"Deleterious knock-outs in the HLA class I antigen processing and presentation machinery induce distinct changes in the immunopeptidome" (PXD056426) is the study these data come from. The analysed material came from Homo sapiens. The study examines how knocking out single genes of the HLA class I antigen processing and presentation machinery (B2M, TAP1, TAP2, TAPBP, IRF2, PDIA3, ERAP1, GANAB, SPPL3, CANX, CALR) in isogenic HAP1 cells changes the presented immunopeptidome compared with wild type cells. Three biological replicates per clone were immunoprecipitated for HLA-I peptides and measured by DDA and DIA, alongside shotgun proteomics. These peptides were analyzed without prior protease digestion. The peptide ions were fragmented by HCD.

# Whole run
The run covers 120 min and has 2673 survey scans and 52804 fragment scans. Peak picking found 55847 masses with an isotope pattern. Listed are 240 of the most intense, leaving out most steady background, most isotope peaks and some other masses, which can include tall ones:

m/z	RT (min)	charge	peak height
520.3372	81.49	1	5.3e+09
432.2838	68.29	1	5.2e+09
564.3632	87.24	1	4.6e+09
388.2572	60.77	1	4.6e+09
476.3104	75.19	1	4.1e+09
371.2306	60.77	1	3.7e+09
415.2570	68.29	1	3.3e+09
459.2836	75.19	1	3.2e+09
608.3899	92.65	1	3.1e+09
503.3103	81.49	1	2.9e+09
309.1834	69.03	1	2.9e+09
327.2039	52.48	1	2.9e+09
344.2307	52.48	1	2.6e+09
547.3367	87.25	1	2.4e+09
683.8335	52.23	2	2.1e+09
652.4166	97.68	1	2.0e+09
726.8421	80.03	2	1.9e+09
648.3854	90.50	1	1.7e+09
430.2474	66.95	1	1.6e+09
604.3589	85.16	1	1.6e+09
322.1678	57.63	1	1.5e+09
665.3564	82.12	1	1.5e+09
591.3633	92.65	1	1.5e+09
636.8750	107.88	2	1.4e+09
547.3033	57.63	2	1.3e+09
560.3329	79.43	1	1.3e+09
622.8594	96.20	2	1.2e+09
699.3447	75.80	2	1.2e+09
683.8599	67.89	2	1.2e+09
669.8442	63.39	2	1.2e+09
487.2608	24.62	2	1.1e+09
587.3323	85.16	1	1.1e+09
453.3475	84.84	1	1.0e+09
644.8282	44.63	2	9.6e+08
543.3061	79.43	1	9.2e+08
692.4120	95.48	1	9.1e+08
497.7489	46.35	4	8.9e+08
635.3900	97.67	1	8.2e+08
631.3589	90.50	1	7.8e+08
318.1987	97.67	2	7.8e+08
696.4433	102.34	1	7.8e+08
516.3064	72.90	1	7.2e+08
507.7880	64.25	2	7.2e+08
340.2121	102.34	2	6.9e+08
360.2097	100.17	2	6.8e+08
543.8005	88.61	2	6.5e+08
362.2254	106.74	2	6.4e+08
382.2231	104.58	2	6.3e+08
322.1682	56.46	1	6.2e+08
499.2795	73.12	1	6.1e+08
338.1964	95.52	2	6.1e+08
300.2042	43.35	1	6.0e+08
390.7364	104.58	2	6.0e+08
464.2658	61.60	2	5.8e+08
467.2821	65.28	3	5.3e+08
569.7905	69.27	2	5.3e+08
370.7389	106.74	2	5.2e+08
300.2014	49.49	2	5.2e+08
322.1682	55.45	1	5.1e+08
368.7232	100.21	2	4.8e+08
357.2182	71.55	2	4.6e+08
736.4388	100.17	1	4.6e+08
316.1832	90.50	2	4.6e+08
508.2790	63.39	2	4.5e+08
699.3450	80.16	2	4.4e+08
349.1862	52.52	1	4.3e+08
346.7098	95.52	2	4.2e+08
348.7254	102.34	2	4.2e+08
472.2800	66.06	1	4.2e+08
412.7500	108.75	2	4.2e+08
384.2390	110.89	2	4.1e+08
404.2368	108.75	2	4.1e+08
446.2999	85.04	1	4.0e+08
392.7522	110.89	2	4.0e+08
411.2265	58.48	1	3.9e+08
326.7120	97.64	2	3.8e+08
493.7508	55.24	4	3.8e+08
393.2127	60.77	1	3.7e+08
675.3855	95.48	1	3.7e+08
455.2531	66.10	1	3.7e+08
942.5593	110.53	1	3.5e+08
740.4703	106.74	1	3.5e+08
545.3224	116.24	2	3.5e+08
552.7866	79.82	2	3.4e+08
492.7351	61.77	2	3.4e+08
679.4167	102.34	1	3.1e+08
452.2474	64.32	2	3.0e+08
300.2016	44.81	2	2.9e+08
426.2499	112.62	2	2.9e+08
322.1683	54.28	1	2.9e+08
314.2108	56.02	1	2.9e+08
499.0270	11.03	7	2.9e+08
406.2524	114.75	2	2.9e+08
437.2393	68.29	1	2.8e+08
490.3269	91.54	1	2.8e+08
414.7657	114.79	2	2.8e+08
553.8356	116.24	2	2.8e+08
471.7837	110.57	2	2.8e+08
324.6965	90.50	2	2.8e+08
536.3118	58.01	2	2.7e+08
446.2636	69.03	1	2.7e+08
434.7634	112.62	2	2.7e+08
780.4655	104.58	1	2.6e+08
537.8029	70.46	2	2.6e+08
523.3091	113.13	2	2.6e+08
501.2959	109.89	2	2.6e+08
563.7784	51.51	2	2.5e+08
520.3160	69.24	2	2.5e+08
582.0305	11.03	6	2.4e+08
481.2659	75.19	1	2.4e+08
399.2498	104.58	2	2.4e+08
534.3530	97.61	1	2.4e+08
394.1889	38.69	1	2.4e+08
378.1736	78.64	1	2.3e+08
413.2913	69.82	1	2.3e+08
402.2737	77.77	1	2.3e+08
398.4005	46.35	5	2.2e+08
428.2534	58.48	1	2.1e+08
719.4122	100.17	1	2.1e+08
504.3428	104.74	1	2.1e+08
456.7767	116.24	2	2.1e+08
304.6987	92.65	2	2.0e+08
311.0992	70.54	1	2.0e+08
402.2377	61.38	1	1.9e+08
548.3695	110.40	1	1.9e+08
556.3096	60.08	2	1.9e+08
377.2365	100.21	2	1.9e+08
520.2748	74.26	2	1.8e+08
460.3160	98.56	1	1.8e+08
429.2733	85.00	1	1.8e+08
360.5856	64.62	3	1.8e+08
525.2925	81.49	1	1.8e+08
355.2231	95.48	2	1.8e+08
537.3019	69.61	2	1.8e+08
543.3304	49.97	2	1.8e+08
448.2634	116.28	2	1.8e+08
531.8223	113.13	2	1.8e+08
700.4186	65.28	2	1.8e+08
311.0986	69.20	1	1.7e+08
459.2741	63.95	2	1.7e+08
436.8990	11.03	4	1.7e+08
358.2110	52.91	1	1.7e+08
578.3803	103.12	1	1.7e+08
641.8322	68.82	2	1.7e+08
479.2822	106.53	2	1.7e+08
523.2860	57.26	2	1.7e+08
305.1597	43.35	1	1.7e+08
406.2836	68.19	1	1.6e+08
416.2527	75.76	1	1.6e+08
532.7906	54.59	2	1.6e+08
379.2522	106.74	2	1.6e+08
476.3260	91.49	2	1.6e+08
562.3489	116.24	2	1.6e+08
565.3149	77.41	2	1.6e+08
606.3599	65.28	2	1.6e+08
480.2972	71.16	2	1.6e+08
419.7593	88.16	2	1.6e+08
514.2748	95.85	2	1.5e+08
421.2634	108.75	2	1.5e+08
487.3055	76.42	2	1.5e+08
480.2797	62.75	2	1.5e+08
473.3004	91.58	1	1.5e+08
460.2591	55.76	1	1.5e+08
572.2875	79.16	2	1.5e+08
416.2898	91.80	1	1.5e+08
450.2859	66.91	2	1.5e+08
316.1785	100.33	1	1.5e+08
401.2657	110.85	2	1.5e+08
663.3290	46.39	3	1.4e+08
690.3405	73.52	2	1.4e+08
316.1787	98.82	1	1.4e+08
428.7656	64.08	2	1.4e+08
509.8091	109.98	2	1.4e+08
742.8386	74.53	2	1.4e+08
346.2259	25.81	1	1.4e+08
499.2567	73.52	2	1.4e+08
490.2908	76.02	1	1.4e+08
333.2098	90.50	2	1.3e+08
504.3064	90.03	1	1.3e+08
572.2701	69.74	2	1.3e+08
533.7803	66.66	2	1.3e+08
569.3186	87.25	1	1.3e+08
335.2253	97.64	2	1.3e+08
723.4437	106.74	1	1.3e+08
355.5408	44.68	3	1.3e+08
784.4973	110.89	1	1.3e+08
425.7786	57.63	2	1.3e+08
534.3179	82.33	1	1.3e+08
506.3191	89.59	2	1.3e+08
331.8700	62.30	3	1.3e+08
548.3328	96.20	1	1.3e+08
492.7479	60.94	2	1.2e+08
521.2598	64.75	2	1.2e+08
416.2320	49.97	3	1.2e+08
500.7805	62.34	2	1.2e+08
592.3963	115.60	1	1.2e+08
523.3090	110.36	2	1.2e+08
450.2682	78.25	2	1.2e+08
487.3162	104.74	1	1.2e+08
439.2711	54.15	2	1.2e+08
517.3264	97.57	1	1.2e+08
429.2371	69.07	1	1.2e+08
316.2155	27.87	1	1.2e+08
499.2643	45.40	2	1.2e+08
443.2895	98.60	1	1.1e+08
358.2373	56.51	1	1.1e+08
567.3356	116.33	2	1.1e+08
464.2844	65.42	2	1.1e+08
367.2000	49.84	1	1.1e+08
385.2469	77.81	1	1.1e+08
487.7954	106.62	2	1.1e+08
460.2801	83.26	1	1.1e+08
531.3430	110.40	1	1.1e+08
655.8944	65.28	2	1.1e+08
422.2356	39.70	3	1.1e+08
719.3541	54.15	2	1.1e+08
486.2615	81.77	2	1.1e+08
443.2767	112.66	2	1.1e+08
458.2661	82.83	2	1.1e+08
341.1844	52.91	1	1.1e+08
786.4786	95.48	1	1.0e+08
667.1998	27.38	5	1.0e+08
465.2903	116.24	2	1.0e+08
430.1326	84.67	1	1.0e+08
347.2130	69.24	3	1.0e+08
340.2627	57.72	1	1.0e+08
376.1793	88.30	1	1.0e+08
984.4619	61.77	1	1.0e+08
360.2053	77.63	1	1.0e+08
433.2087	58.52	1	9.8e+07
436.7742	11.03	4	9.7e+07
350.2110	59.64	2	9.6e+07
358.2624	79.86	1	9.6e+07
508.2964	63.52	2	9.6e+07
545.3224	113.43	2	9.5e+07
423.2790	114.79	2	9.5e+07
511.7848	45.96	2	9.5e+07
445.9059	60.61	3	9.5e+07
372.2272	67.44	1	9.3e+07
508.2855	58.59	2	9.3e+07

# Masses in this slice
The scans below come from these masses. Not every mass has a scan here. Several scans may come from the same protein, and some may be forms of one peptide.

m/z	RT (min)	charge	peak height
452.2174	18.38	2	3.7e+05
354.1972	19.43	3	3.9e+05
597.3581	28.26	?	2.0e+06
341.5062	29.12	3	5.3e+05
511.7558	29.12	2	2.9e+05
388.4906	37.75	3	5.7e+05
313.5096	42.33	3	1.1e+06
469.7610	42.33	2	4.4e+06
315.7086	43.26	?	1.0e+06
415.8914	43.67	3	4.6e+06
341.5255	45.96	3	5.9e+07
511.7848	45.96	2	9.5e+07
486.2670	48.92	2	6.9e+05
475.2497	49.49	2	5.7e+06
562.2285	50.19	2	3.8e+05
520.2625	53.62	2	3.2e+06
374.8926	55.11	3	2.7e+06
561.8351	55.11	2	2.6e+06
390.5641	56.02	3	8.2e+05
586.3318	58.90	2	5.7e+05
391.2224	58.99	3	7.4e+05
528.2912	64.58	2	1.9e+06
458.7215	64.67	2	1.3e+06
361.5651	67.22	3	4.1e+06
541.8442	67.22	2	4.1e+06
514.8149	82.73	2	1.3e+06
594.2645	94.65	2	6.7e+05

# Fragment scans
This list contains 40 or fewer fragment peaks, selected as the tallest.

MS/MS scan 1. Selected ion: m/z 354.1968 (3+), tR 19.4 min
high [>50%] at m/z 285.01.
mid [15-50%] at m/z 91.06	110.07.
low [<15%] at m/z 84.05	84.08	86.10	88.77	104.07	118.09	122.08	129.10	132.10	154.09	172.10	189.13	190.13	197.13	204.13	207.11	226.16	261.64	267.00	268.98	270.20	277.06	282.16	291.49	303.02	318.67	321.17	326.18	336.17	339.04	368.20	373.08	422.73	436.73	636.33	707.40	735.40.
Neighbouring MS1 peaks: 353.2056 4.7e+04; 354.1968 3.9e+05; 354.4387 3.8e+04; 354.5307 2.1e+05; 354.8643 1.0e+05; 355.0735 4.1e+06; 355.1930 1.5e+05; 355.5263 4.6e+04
Matches: {"RLHDNVHAV": "99%"}
Source protein: Rho-related GTP-binding protein RhoD (RHOD, O00212)
Identified fragments: 110.07 [imm(H)] | 86.10 [imm(L/I)] | 318.67 [b(5)++] | 118.09 [y(1)] | 735.40 [b(6)] | 707.40 [a(6)] | 189.13 [y(2)] | 204.13 [b(3)++] | 270.20 [b(2)] | 636.33 [b(5)] | 368.20 [b(6)++] | 436.73 [b(7)++] | 326.18 [y(3)] | 261.64 [b(4)++]

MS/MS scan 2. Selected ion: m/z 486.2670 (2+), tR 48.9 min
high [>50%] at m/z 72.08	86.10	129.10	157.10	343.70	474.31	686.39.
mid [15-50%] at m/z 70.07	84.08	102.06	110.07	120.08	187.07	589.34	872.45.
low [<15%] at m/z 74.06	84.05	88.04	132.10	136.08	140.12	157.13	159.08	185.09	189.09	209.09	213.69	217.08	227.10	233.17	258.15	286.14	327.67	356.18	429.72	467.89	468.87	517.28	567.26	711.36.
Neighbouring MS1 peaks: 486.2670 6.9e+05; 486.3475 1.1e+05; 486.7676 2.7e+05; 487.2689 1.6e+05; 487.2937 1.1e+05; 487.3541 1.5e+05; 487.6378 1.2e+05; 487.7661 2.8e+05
Matches: {"VGEPDSRVL": "99%"}
Source protein: Disintegrin and metalloproteinase domain-containing protein 17 (ADAM17, P78536)
Identified fragments: 72.08 [imm(V)] | 343.70 [y(6)++] | 686.39 [y(6)] | 86.10 [imm(L/I)] | 157.10 [b(2)] | 474.31 [y(4)] | 129.10 [a(2)] | 102.06 [imm(E)] | 70.07 [imm(P)] | 187.07 [GE internal] | 589.34 [y(5)] | 872.45 [y(8)] | 286.14 [b(3)] | 84.05 [imm(E-H2O)] | 132.10 [y(1)] | 258.15 [a(3)] | 209.09 [EP-H2O internal] | 159.08 [GE-CO internal] | 227.10 [EP internal] | 88.04 [imm(D)]

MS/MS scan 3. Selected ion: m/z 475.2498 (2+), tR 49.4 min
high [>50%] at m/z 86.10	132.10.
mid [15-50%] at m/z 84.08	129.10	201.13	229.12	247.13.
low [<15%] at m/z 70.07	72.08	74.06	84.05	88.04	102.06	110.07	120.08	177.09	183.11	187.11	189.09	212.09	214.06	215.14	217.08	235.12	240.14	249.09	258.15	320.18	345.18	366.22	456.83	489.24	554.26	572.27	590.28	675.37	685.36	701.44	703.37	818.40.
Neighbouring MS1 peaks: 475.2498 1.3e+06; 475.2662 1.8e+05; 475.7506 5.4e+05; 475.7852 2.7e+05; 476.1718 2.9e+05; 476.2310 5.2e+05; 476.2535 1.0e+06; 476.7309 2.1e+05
Matches: {"KESGSTLDL": "98%"}
Source protein: MYND-type zinc finger-containing chromatin reader ZMYND8 (ZMYND8, Q9ULU4)
Identified fragments: 86.10 [imm(L/I)] | 132.10 [y(1)] | 247.13 [y(2)] | 84.08 [imm(K-NH3)] | 229.12 [y(2)-H2O] | 590.28 [b(6)] | 818.40 [b(8)] | 572.27 [b(6)-H2O] | 88.04 [imm(D)] | 189.09 [ST internal] | 703.37 [b(7)] | 74.06 [imm(T)] | 217.08 [ES internal] | 240.14 [b(2)-H2O] | 84.05 [imm(E-H2O)] | 685.36 [b(7)-H2O] | 102.06 [imm(E)] | 675.37 [a(7)] | 258.15 [b(2)] | 215.14 [TL internal] | 345.18 [b(3)] | 489.24 [b(5)]

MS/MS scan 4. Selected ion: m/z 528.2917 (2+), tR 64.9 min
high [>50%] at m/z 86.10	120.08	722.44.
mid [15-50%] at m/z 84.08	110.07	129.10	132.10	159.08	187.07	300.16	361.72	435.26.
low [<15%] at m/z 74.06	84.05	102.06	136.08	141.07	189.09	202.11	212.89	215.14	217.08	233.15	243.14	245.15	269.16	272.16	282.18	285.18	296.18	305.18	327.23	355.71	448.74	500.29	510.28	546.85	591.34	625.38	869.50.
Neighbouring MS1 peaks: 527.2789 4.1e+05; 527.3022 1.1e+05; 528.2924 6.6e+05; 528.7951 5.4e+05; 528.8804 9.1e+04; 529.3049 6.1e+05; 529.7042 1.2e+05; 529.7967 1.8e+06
Matches: {"GEFPSRIHL": "99%"}
Source protein: F-box DNA helicase 1 (FBH1, Q8NFZ0)
Identified fragments: 120.08 [imm(F)] | 86.10 [imm(L/I)] | 722.44 [y(6)] | 361.72 [y(6)++] | 187.07 [b(2)] | 159.08 [a(2)] | 110.07 [imm(H)] | 435.26 [y(7)++] | 132.10 [y(1)] | 869.50 [y(7)] | 102.06 [imm(E)] | 269.16 [y(2)] | 625.38 [y(5)] | 591.34 [PSRIH internal] | 84.05 [imm(E-H2O)]

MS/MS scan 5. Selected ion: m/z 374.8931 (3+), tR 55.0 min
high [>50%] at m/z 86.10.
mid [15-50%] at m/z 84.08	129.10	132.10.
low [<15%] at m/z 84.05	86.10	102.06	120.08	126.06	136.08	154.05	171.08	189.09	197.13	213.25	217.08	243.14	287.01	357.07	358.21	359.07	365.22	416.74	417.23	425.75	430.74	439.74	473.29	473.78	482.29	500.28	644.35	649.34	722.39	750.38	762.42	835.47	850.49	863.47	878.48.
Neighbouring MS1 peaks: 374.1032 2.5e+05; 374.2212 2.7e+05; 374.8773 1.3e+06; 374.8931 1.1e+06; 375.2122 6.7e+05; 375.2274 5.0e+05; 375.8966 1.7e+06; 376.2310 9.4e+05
Matches: {"KTLERSYLL": "90%"}
Source protein: Ribonucleoside-diphosphate reductase large subunit (RRM1, P23921)
Identified fragments: 86.10 [imm(L/I)] | 132.10 [y(1)] | 84.08 [imm(K-NH3)] | 439.74 [b(7)++] | 102.06 [imm(E)] | 136.08 [imm(Y)] | 243.14 [LE internal] | 84.05 [imm(E-H2O)] | 878.48 [b(7)] | 430.74 [b(7)-H2O++] | 762.42 [y(6)-H2O] | 358.21 [b(6)++] | 500.28 [TLER internal] | 850.49 [a(7)]

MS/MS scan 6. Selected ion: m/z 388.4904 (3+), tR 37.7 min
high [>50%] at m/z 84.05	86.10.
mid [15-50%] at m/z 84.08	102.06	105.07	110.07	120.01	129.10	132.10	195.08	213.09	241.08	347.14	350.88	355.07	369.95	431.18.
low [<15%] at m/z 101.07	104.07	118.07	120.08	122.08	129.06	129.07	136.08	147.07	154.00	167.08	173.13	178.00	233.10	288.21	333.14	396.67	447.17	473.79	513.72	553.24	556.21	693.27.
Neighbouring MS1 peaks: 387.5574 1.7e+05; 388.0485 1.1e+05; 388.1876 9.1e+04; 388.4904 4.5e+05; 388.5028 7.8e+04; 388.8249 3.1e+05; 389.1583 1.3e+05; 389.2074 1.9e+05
Matches: no peptide assigned

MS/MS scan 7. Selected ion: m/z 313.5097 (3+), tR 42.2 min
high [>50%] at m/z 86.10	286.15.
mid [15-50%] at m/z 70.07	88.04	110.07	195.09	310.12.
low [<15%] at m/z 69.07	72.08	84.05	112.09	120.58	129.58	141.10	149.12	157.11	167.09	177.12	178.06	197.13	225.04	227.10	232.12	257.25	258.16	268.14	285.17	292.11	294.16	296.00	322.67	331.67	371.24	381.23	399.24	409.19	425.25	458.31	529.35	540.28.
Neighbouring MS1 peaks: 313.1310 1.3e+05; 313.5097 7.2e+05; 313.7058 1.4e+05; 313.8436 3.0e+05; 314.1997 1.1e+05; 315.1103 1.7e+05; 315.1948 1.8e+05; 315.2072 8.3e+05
Matches: {"RELDGHVL": "90%"}
Source protein: Pumilio homolog 1 (PUM1, Q14671)
Identified fragments: 86.10 [imm(L/I)] | 286.15 [b(2)] | 88.04 [imm(D)] | 310.12 [DGH internal] | 195.09 [GH internal] | 110.07 [imm(H)] | 258.16 [a(2)] | 112.09 [imm(R-NH3)] | 72.08 [imm(V)] | 399.24 [b(3)] | 294.16 [GHV internal] | 371.24 [a(3)] | 409.19 [DGHV internal] | 540.28 [y(5)] | 425.25 [y(4)] | 381.23 [b(3)-H2O] | 268.14 [b(2)-H2O] | 167.09 [GH-CO internal] | 84.05 [imm(E-H2O)]

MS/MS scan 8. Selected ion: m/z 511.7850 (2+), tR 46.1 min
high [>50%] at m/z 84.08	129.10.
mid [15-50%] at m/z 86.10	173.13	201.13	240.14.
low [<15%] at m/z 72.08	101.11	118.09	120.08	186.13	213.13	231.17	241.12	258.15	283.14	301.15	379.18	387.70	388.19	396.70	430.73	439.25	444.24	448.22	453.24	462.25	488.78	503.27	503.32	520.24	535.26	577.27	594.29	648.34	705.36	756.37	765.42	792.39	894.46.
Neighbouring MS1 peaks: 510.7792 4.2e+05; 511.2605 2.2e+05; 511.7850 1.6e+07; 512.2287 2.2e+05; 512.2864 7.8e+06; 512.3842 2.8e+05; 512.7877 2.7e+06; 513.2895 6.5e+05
Matches: {"KEFDGKSLV": "99%"}
Source protein: Heat shock protein HSP 90-beta (HSP90AB1, P08238) (or a close relative)
Identified fragments: 84.08 [imm(K-NH3)] | 86.10 [imm(L/I)] | 240.14 [b(2)-H2O] | 705.36 [b(6)] | 72.08 [imm(V)] | 231.17 [y(2)] | 101.11 [a(1)] | 118.09 [y(1)] | 765.42 [y(7)] | 387.70 [b(7)-H2O++] | 453.24 [b(8)++] | 503.27 [precursor-NH3++] | 520.24 [b(4)] | 503.32 [y(5)] | 258.15 [b(2)] | 241.12 [b(2)-NH3] | 577.27 [b(5)] | 388.19 [b(3)-NH3] | 301.15 [DGK internal] | 444.24 [b(8)-H2O++] | 396.70 [b(7)++] | 894.46 [y(8)] | 448.22 [FDGK internal] | 120.08 [imm(F)] | 792.39 [b(7)]

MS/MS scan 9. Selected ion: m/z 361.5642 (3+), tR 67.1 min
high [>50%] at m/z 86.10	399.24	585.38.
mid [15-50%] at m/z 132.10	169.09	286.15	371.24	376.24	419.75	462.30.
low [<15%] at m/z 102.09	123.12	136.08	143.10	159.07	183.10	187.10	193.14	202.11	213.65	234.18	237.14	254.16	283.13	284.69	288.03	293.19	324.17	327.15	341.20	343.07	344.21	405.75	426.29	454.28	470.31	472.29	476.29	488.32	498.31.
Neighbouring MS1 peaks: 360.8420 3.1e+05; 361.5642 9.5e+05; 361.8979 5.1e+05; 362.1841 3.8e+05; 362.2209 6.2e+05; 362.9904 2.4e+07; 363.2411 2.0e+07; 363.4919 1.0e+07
Matches: {"RELVPRSIL": "99%"}
Source protein: LIM domain-binding protein 2 (LDB2, O43679)
Identified fragments: 399.24 [b(3)] | 585.38 [y(5)] | 86.10 [imm(L/I)] | 371.24 [a(3)] | 286.15 [b(2)] | 132.10 [y(1)] | 419.75 [b(7)++] | 376.24 [b(6)++] | 293.19 [y(5)++] | 454.28 [PRSI internal] | 254.16 [PR internal] | 470.31 [y(4)-H2O] | 498.31 [b(4)] | 476.29 [b(8)++] | 341.20 [PRS internal] | 488.32 [y(4)]

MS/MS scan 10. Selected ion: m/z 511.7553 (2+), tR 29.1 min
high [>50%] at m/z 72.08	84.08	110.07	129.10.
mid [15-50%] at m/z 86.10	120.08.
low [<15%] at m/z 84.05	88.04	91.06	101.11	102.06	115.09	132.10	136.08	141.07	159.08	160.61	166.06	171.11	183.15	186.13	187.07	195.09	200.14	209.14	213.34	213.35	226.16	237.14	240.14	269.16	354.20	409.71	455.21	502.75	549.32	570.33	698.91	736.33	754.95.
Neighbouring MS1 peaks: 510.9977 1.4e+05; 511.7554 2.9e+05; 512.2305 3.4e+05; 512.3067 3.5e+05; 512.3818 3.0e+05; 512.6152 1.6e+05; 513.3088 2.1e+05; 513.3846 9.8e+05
Matches: {"GEEHTVTHL": "99%"}
Source protein: Tyrosine-protein phosphatase non-receptor type 3 (PTPN3, P26045)
Identified fragments: 110.07 [imm(H)] | 72.08 [imm(V)] | 86.10 [imm(L/I)] | 84.05 [imm(E-H2O)] | 187.07 [b(2)] | 269.16 [y(2)] | 159.08 [a(2)] | 354.20 [y(6)++] | 132.10 [y(1)] | 102.06 [imm(E)] | 570.33 [y(5)] | 409.71 [y(7)-H2O++] | 502.75 [precursor-H2O++] | 736.33 [b(7)-H2O]

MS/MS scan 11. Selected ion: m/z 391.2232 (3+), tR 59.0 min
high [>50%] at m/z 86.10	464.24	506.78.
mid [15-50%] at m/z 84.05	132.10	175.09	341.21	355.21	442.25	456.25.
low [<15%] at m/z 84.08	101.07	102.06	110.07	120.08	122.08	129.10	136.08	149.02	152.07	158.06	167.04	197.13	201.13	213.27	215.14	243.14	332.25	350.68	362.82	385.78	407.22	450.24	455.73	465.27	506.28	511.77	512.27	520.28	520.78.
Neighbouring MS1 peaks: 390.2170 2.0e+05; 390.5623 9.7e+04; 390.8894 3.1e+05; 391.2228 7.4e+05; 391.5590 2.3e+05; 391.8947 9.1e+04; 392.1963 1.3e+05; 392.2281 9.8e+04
Matches: {"REEERLNIL": "98%"}
Source protein: Pre-mRNA-splicing factor CWC25 homolog (CWC25, Q9NXE8)
Identified fragments: 86.10 [imm(L/I)] | 464.24 [b(7)++] | 132.10 [y(1)] | 84.05 [imm(E-H2O)] | 520.78 [b(8)++] | 350.68 [b(5)++] | 455.73 [b(7)-NH3++] | 102.06 [imm(E)] | 512.27 [b(8)-NH3++] | 407.22 [b(6)++]

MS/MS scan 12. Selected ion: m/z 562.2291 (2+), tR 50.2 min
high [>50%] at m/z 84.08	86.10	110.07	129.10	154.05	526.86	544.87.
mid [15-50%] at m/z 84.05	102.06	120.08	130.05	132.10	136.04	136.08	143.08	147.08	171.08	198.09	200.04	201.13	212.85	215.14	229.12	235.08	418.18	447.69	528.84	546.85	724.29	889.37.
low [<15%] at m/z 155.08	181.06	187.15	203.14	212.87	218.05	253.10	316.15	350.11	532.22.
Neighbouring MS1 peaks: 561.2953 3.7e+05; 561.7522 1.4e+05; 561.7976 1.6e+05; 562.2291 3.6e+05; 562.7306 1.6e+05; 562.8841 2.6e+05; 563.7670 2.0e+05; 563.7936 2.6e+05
Matches: {"SM(ox)DELNHDF": "99%"}
Source protein: Pumilio homolog 1 (PUM1, Q14671)
Identified fragments: 86.10 [imm(L/I)] | 110.07 [imm(H)] | 171.08 [b(2)-CH4SO] | 120.08 [imm(F)] | 235.08 [b(2)] | 889.37 [y(7)] | 84.05 [imm(E-H2O)] | 418.18 [y(3)] | 102.06 [imm(E)] | 532.22 [y(4)] | 350.11 [b(3)]

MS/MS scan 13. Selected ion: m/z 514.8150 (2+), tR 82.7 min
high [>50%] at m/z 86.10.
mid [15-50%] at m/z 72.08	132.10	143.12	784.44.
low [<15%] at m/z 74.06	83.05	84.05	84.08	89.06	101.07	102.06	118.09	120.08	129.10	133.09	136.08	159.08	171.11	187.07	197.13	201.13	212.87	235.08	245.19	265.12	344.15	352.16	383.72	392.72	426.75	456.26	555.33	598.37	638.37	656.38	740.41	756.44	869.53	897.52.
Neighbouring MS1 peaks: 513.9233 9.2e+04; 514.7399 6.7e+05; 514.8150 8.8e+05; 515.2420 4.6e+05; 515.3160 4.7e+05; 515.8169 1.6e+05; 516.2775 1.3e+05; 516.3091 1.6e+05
Matches: {"GELRVTQIL": "99%"}
Source protein: BolA-like protein 3 (BOLA3, Q53S33)
Identified fragments: 86.10 [imm(L/I)] | 784.44 [b(7)] | 132.10 [y(1)] | 72.08 [imm(V)] | 245.19 [y(2)] | 869.53 [a(8)] | 101.07 [imm(Q)] | 756.44 [a(7)] | 84.05 [imm(E-H2O)] | 656.38 [b(6)] | 201.13 [VT internal] | 187.07 [b(2)] | 897.52 [b(8)] | 159.08 [a(2)] | 383.72 [b(7)-H2O++] | 392.72 [b(7)++] | 102.06 [imm(E)] | 456.26 [b(4)] | 638.37 [b(6)-H2O] | 555.33 [b(5)] | 74.06 [imm(T)]

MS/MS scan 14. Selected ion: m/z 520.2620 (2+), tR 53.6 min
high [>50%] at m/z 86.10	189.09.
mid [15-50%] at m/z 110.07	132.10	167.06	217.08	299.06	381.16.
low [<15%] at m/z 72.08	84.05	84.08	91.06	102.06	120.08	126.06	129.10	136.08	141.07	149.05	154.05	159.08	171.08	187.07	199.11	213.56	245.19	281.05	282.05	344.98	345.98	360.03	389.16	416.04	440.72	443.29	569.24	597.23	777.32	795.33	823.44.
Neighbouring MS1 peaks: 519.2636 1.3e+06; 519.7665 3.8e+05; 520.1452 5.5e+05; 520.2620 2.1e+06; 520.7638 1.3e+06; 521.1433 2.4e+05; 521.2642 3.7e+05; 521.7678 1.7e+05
Matches: {"SEDQHPTIL": "99%"}
Source protein: Nesprin-2 (SYNE2, Q8WXH0)
Identified fragments: 86.10 [imm(L/I)] | 189.09 [a(2)] | 132.10 [y(1)] | 217.08 [b(2)] | 110.07 [imm(H)] | 381.16 [DQH internal] | 597.23 [b(5)] | 795.33 [b(7)] | 777.32 [b(7)-H2O] | 245.19 [y(2)] | 569.24 [a(5)] | 443.29 [y(4)] | 823.44 [y(7)] | 102.06 [imm(E)] | 389.16 [b(7)-H2O++] | 84.05 [imm(E-H2O)] | 199.11 [PT internal]

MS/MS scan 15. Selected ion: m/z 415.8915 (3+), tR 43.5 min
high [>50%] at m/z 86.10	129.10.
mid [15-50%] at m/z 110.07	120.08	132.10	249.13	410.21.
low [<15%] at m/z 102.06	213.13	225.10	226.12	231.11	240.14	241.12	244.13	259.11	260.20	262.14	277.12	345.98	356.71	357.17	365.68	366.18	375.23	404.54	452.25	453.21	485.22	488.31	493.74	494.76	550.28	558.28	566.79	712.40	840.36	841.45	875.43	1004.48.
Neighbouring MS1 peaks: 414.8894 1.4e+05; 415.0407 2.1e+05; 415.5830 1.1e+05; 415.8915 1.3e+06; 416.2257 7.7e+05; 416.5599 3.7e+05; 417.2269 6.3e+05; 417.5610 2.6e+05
Matches: {"KEFESHLDKL": "99%"}
Source protein: N-lysine methyltransferase SMYD2 (SMYD2, Q9NRG4)
Identified fragments: 86.10 [imm(L/I)] | 110.07 [imm(H)] | 132.10 [y(1)] | 249.13 [EF-CO internal] | 120.08 [imm(F)] | 410.21 [precursor-NH3+++] | 102.06 [imm(E)] | 260.20 [y(2)] | 493.74 [b(8)++] | 241.12 [b(2)-NH3] | 375.23 [y(3)] | 356.71 [y(6)++] | 244.13 [DK internal] | 277.12 [EF internal] | 550.28 [y(9)-H2O++] | 488.31 [y(4)] | 494.76 [y(8)++] | 225.10 [SH internal] | 240.14 [b(2)-H2O] | 485.22 [b(8)-NH3++] | 259.11 [EF-H2O internal] | 712.40 [y(6)] | 453.21 [SHLD internal] | 366.18 [HLD internal] | 841.45 [y(7)]

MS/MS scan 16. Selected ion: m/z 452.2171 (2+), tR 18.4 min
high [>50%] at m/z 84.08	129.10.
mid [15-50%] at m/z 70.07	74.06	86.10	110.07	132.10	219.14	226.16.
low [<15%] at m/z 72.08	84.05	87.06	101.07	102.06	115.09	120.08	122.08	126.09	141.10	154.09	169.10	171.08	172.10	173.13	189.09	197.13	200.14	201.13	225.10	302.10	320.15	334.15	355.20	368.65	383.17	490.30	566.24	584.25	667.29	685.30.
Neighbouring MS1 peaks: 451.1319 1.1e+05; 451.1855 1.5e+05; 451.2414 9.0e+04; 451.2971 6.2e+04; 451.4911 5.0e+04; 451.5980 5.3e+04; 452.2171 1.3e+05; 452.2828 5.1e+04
Matches: {"HSASSNTSL": "99%"}
Source protein: SH3KBP1-binding protein 1 (SHKBP1, Q8TBC3)
Identified fragments: 86.10 [imm(L/I)] | 132.10 [y(1)] | 74.06 [imm(T)] | 110.07 [imm(H)] | 219.14 [y(2)] | 334.15 [b(7)-H2O++] | 584.25 [b(6)] | 225.10 [b(2)] | 667.29 [b(7)-H2O] | 87.06 [imm(N)] | 201.13 [y(2)-H2O] | 383.17 [b(4)] | 685.30 [b(7)] | 566.24 [b(6)-H2O]

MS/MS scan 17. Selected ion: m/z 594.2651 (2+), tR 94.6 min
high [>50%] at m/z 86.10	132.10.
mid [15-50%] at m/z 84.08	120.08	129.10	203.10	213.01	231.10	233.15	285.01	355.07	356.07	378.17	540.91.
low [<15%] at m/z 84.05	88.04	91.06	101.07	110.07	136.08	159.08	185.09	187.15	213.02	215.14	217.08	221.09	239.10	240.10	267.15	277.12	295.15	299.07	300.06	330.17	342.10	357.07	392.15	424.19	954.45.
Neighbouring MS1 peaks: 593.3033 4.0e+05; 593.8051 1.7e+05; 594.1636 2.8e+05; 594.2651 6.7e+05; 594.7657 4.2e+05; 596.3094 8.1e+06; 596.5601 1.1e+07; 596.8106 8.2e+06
Matches: {"TEFFEDDATL": "90%"}
Source protein: LIM domain-binding protein 2 (LDB2, O43679)
Identified fragments: 86.10 [imm(L/I)] | 132.10 [y(1)] | 233.15 [y(2)] | 120.08 [imm(F)] | 203.10 [a(2)] | 231.10 [b(2)] | 378.17 [b(3)] | 215.14 [y(2)-H2O] | 267.15 [FF-CO internal] | 277.12 [EF internal] | 295.15 [FF internal] | 84.05 [imm(E-H2O)] | 424.19 [EFF internal] | 88.04 [imm(D)] | 392.15 [FED internal]

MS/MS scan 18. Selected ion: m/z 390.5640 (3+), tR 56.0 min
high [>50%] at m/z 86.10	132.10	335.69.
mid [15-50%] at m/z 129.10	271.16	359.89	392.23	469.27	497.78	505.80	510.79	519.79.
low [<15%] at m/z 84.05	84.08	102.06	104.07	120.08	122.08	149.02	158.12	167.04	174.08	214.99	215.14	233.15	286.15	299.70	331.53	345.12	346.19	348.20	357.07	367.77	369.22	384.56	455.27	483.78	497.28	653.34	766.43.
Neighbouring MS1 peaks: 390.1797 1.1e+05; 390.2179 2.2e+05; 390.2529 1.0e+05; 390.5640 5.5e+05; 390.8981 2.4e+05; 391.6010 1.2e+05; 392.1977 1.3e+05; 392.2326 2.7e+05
Matches: {"REIRDIPGTL": "99%"}
Source protein: Ankyrin repeat domain-containing protein 50 (ANKRD50, Q9ULJ7)
Identified fragments: 86.10 [imm(L/I)] | 132.10 [y(1)] | 335.69 [b(5)++] | 469.27 [b(8)++] | 392.23 [b(6)++] | 510.79 [b(9)-H2O++] | 519.79 [b(9)++] | 384.56 [precursor-H2O+++] | 84.05 [imm(E-H2O)] | 215.14 [y(2)-H2O] | 233.15 [y(2)] | 102.06 [imm(E)] | 766.43 [b(6)-NH3] | 653.34 [b(5)-NH3] | 286.15 [b(2)]

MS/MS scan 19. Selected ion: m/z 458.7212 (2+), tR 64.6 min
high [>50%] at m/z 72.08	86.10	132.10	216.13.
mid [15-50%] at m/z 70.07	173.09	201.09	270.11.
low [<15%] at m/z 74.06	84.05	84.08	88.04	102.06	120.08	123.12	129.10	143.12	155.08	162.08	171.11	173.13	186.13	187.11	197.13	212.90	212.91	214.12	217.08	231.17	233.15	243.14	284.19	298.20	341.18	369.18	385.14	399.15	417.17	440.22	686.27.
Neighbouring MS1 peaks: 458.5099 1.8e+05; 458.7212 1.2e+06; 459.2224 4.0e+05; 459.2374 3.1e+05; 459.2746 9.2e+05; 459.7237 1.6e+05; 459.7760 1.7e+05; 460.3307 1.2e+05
Matches: {"AETDPGDVL": "99%"}
Source protein: Rho guanine nucleotide exchange factor 12 (ARHGEF12, Q9NZN5)
Identified fragments: 86.10 [imm(L/I)] | 72.08 [imm(V)] | 132.10 [y(1)] | 270.11 [DPG internal] | 201.09 [b(2)] | 70.07 [imm(P)] | 173.09 [a(2)] | 102.06 [imm(E)] | 369.18 [PGDV internal] | 231.17 [y(2)] | 417.17 [b(4)] | 74.06 [imm(T)] | 385.14 [DPGD internal] | 88.04 [imm(D)] | 686.27 [b(7)] | 155.08 [PG internal] | 217.08 [TD internal] | 84.05 [imm(E-H2O)] | 399.15 [b(4)-H2O]

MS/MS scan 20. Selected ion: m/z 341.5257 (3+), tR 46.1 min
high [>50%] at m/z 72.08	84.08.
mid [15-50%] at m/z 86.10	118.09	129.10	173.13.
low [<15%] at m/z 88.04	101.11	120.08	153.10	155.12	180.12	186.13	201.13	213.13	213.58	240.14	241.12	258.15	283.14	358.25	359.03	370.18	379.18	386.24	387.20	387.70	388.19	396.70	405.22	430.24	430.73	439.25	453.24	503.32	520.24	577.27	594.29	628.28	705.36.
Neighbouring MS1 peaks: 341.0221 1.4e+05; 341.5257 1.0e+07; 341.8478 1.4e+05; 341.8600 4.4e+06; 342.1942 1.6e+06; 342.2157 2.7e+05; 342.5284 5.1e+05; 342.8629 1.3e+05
Same neutral mass as scan 8, at another charge and at about the same time. The peaks in common include scan 8's b(2), b(4), b(5), b(6), b(7)++, b(8)++, y(1) and y(5).
Matches: {"KEFDGKSLV": "99%"}
Source protein: Heat shock protein HSP 90-beta (HSP90AB1, P08238) (or a close relative)
Identified fragments: 72.08 [imm(V)] | 84.08 [imm(K-NH3)] | 118.09 [y(1)] | 86.10 [imm(L/I)] | 173.13 [SL-CO internal] | 120.08 [imm(F)] | 240.14 [b(2)-H2O] | 88.04 [imm(D)] | 405.22 [b(3)] | 705.36 [b(6)] | 186.13 [GK internal] | 387.70 [b(7)-H2O++] | 201.13 [SL internal] | 520.24 [b(4)] | 388.19 [b(3)-NH3] | 101.11 [a(1)] | 241.12 [b(2)-NH3] | 258.15 [b(2)] | 396.70 [b(7)++] | 387.20 [b(3)-H2O] | 577.27 [b(5)] | 503.32 [y(5)] | 386.24 [GKSL internal] | 453.24 [b(8)++]

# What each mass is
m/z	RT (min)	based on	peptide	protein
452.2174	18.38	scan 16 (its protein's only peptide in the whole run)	HSASSNTSL	SHKBP1 (rests on one peptide)
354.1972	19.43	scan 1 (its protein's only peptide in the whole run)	RLHDNVHAV	RHOD (rests on one peptide)
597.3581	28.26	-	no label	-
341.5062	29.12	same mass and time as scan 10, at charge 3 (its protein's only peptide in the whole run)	GEEHTVTHL	PTPN3 (rests on one peptide)
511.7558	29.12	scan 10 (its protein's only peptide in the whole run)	GEEHTVTHL	PTPN3 (rests on one peptide)
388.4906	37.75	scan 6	no label	-
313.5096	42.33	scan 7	RELDGHVL	PUM1
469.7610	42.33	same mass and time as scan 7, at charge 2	RELDGHVL	PUM1
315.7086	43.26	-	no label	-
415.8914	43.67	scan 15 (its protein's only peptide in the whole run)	KEFESHLDKL	SMYD2 (rests on one peptide)
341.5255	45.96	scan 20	KEFDGKSLV	HSP90AB1 (or a close relative)
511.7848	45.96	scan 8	KEFDGKSLV	HSP90AB1 (or a close relative)
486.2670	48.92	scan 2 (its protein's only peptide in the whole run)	VGEPDSRVL	ADAM17 (rests on one peptide)
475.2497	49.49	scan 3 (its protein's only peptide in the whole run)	KESGSTLDL	ZMYND8 (rests on one peptide)
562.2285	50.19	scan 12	SM(ox)DELNHDF	PUM1
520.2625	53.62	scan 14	SEDQHPTIL	SYNE2
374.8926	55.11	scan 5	KTLERSYLL	RRM1
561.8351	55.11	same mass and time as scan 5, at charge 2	KTLERSYLL	RRM1
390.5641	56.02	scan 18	REIRDIPGTL	ANKRD50
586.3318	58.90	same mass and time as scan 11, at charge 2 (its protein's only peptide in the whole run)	REEERLNIL	CWC25 (rests on one peptide)
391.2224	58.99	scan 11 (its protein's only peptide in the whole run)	REEERLNIL	CWC25 (rests on one peptide)
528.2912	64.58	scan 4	GEFPSRIHL	FBH1
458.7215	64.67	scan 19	AETDPGDVL	ARHGEF12
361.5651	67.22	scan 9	RELVPRSIL	LDB2
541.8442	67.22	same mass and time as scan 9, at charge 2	RELVPRSIL	LDB2
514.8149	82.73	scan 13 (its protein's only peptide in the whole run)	GELRVTQIL	BOLA3 (rests on one peptide)
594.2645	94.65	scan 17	TEFFEDDATL	LDB2

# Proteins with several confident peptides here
- Scans 7 and 12: 2 peptides of Pumilio homolog 1 (PUM1, Q14671). These scans cover residues 124-132 and 955-962 of its 1186 residues.
- Scans 9 and 17: 2 peptides of LIM domain-binding protein 2 (LDB2, O43679). These scans cover residues 56-65 and 166-174 of its 373 residues.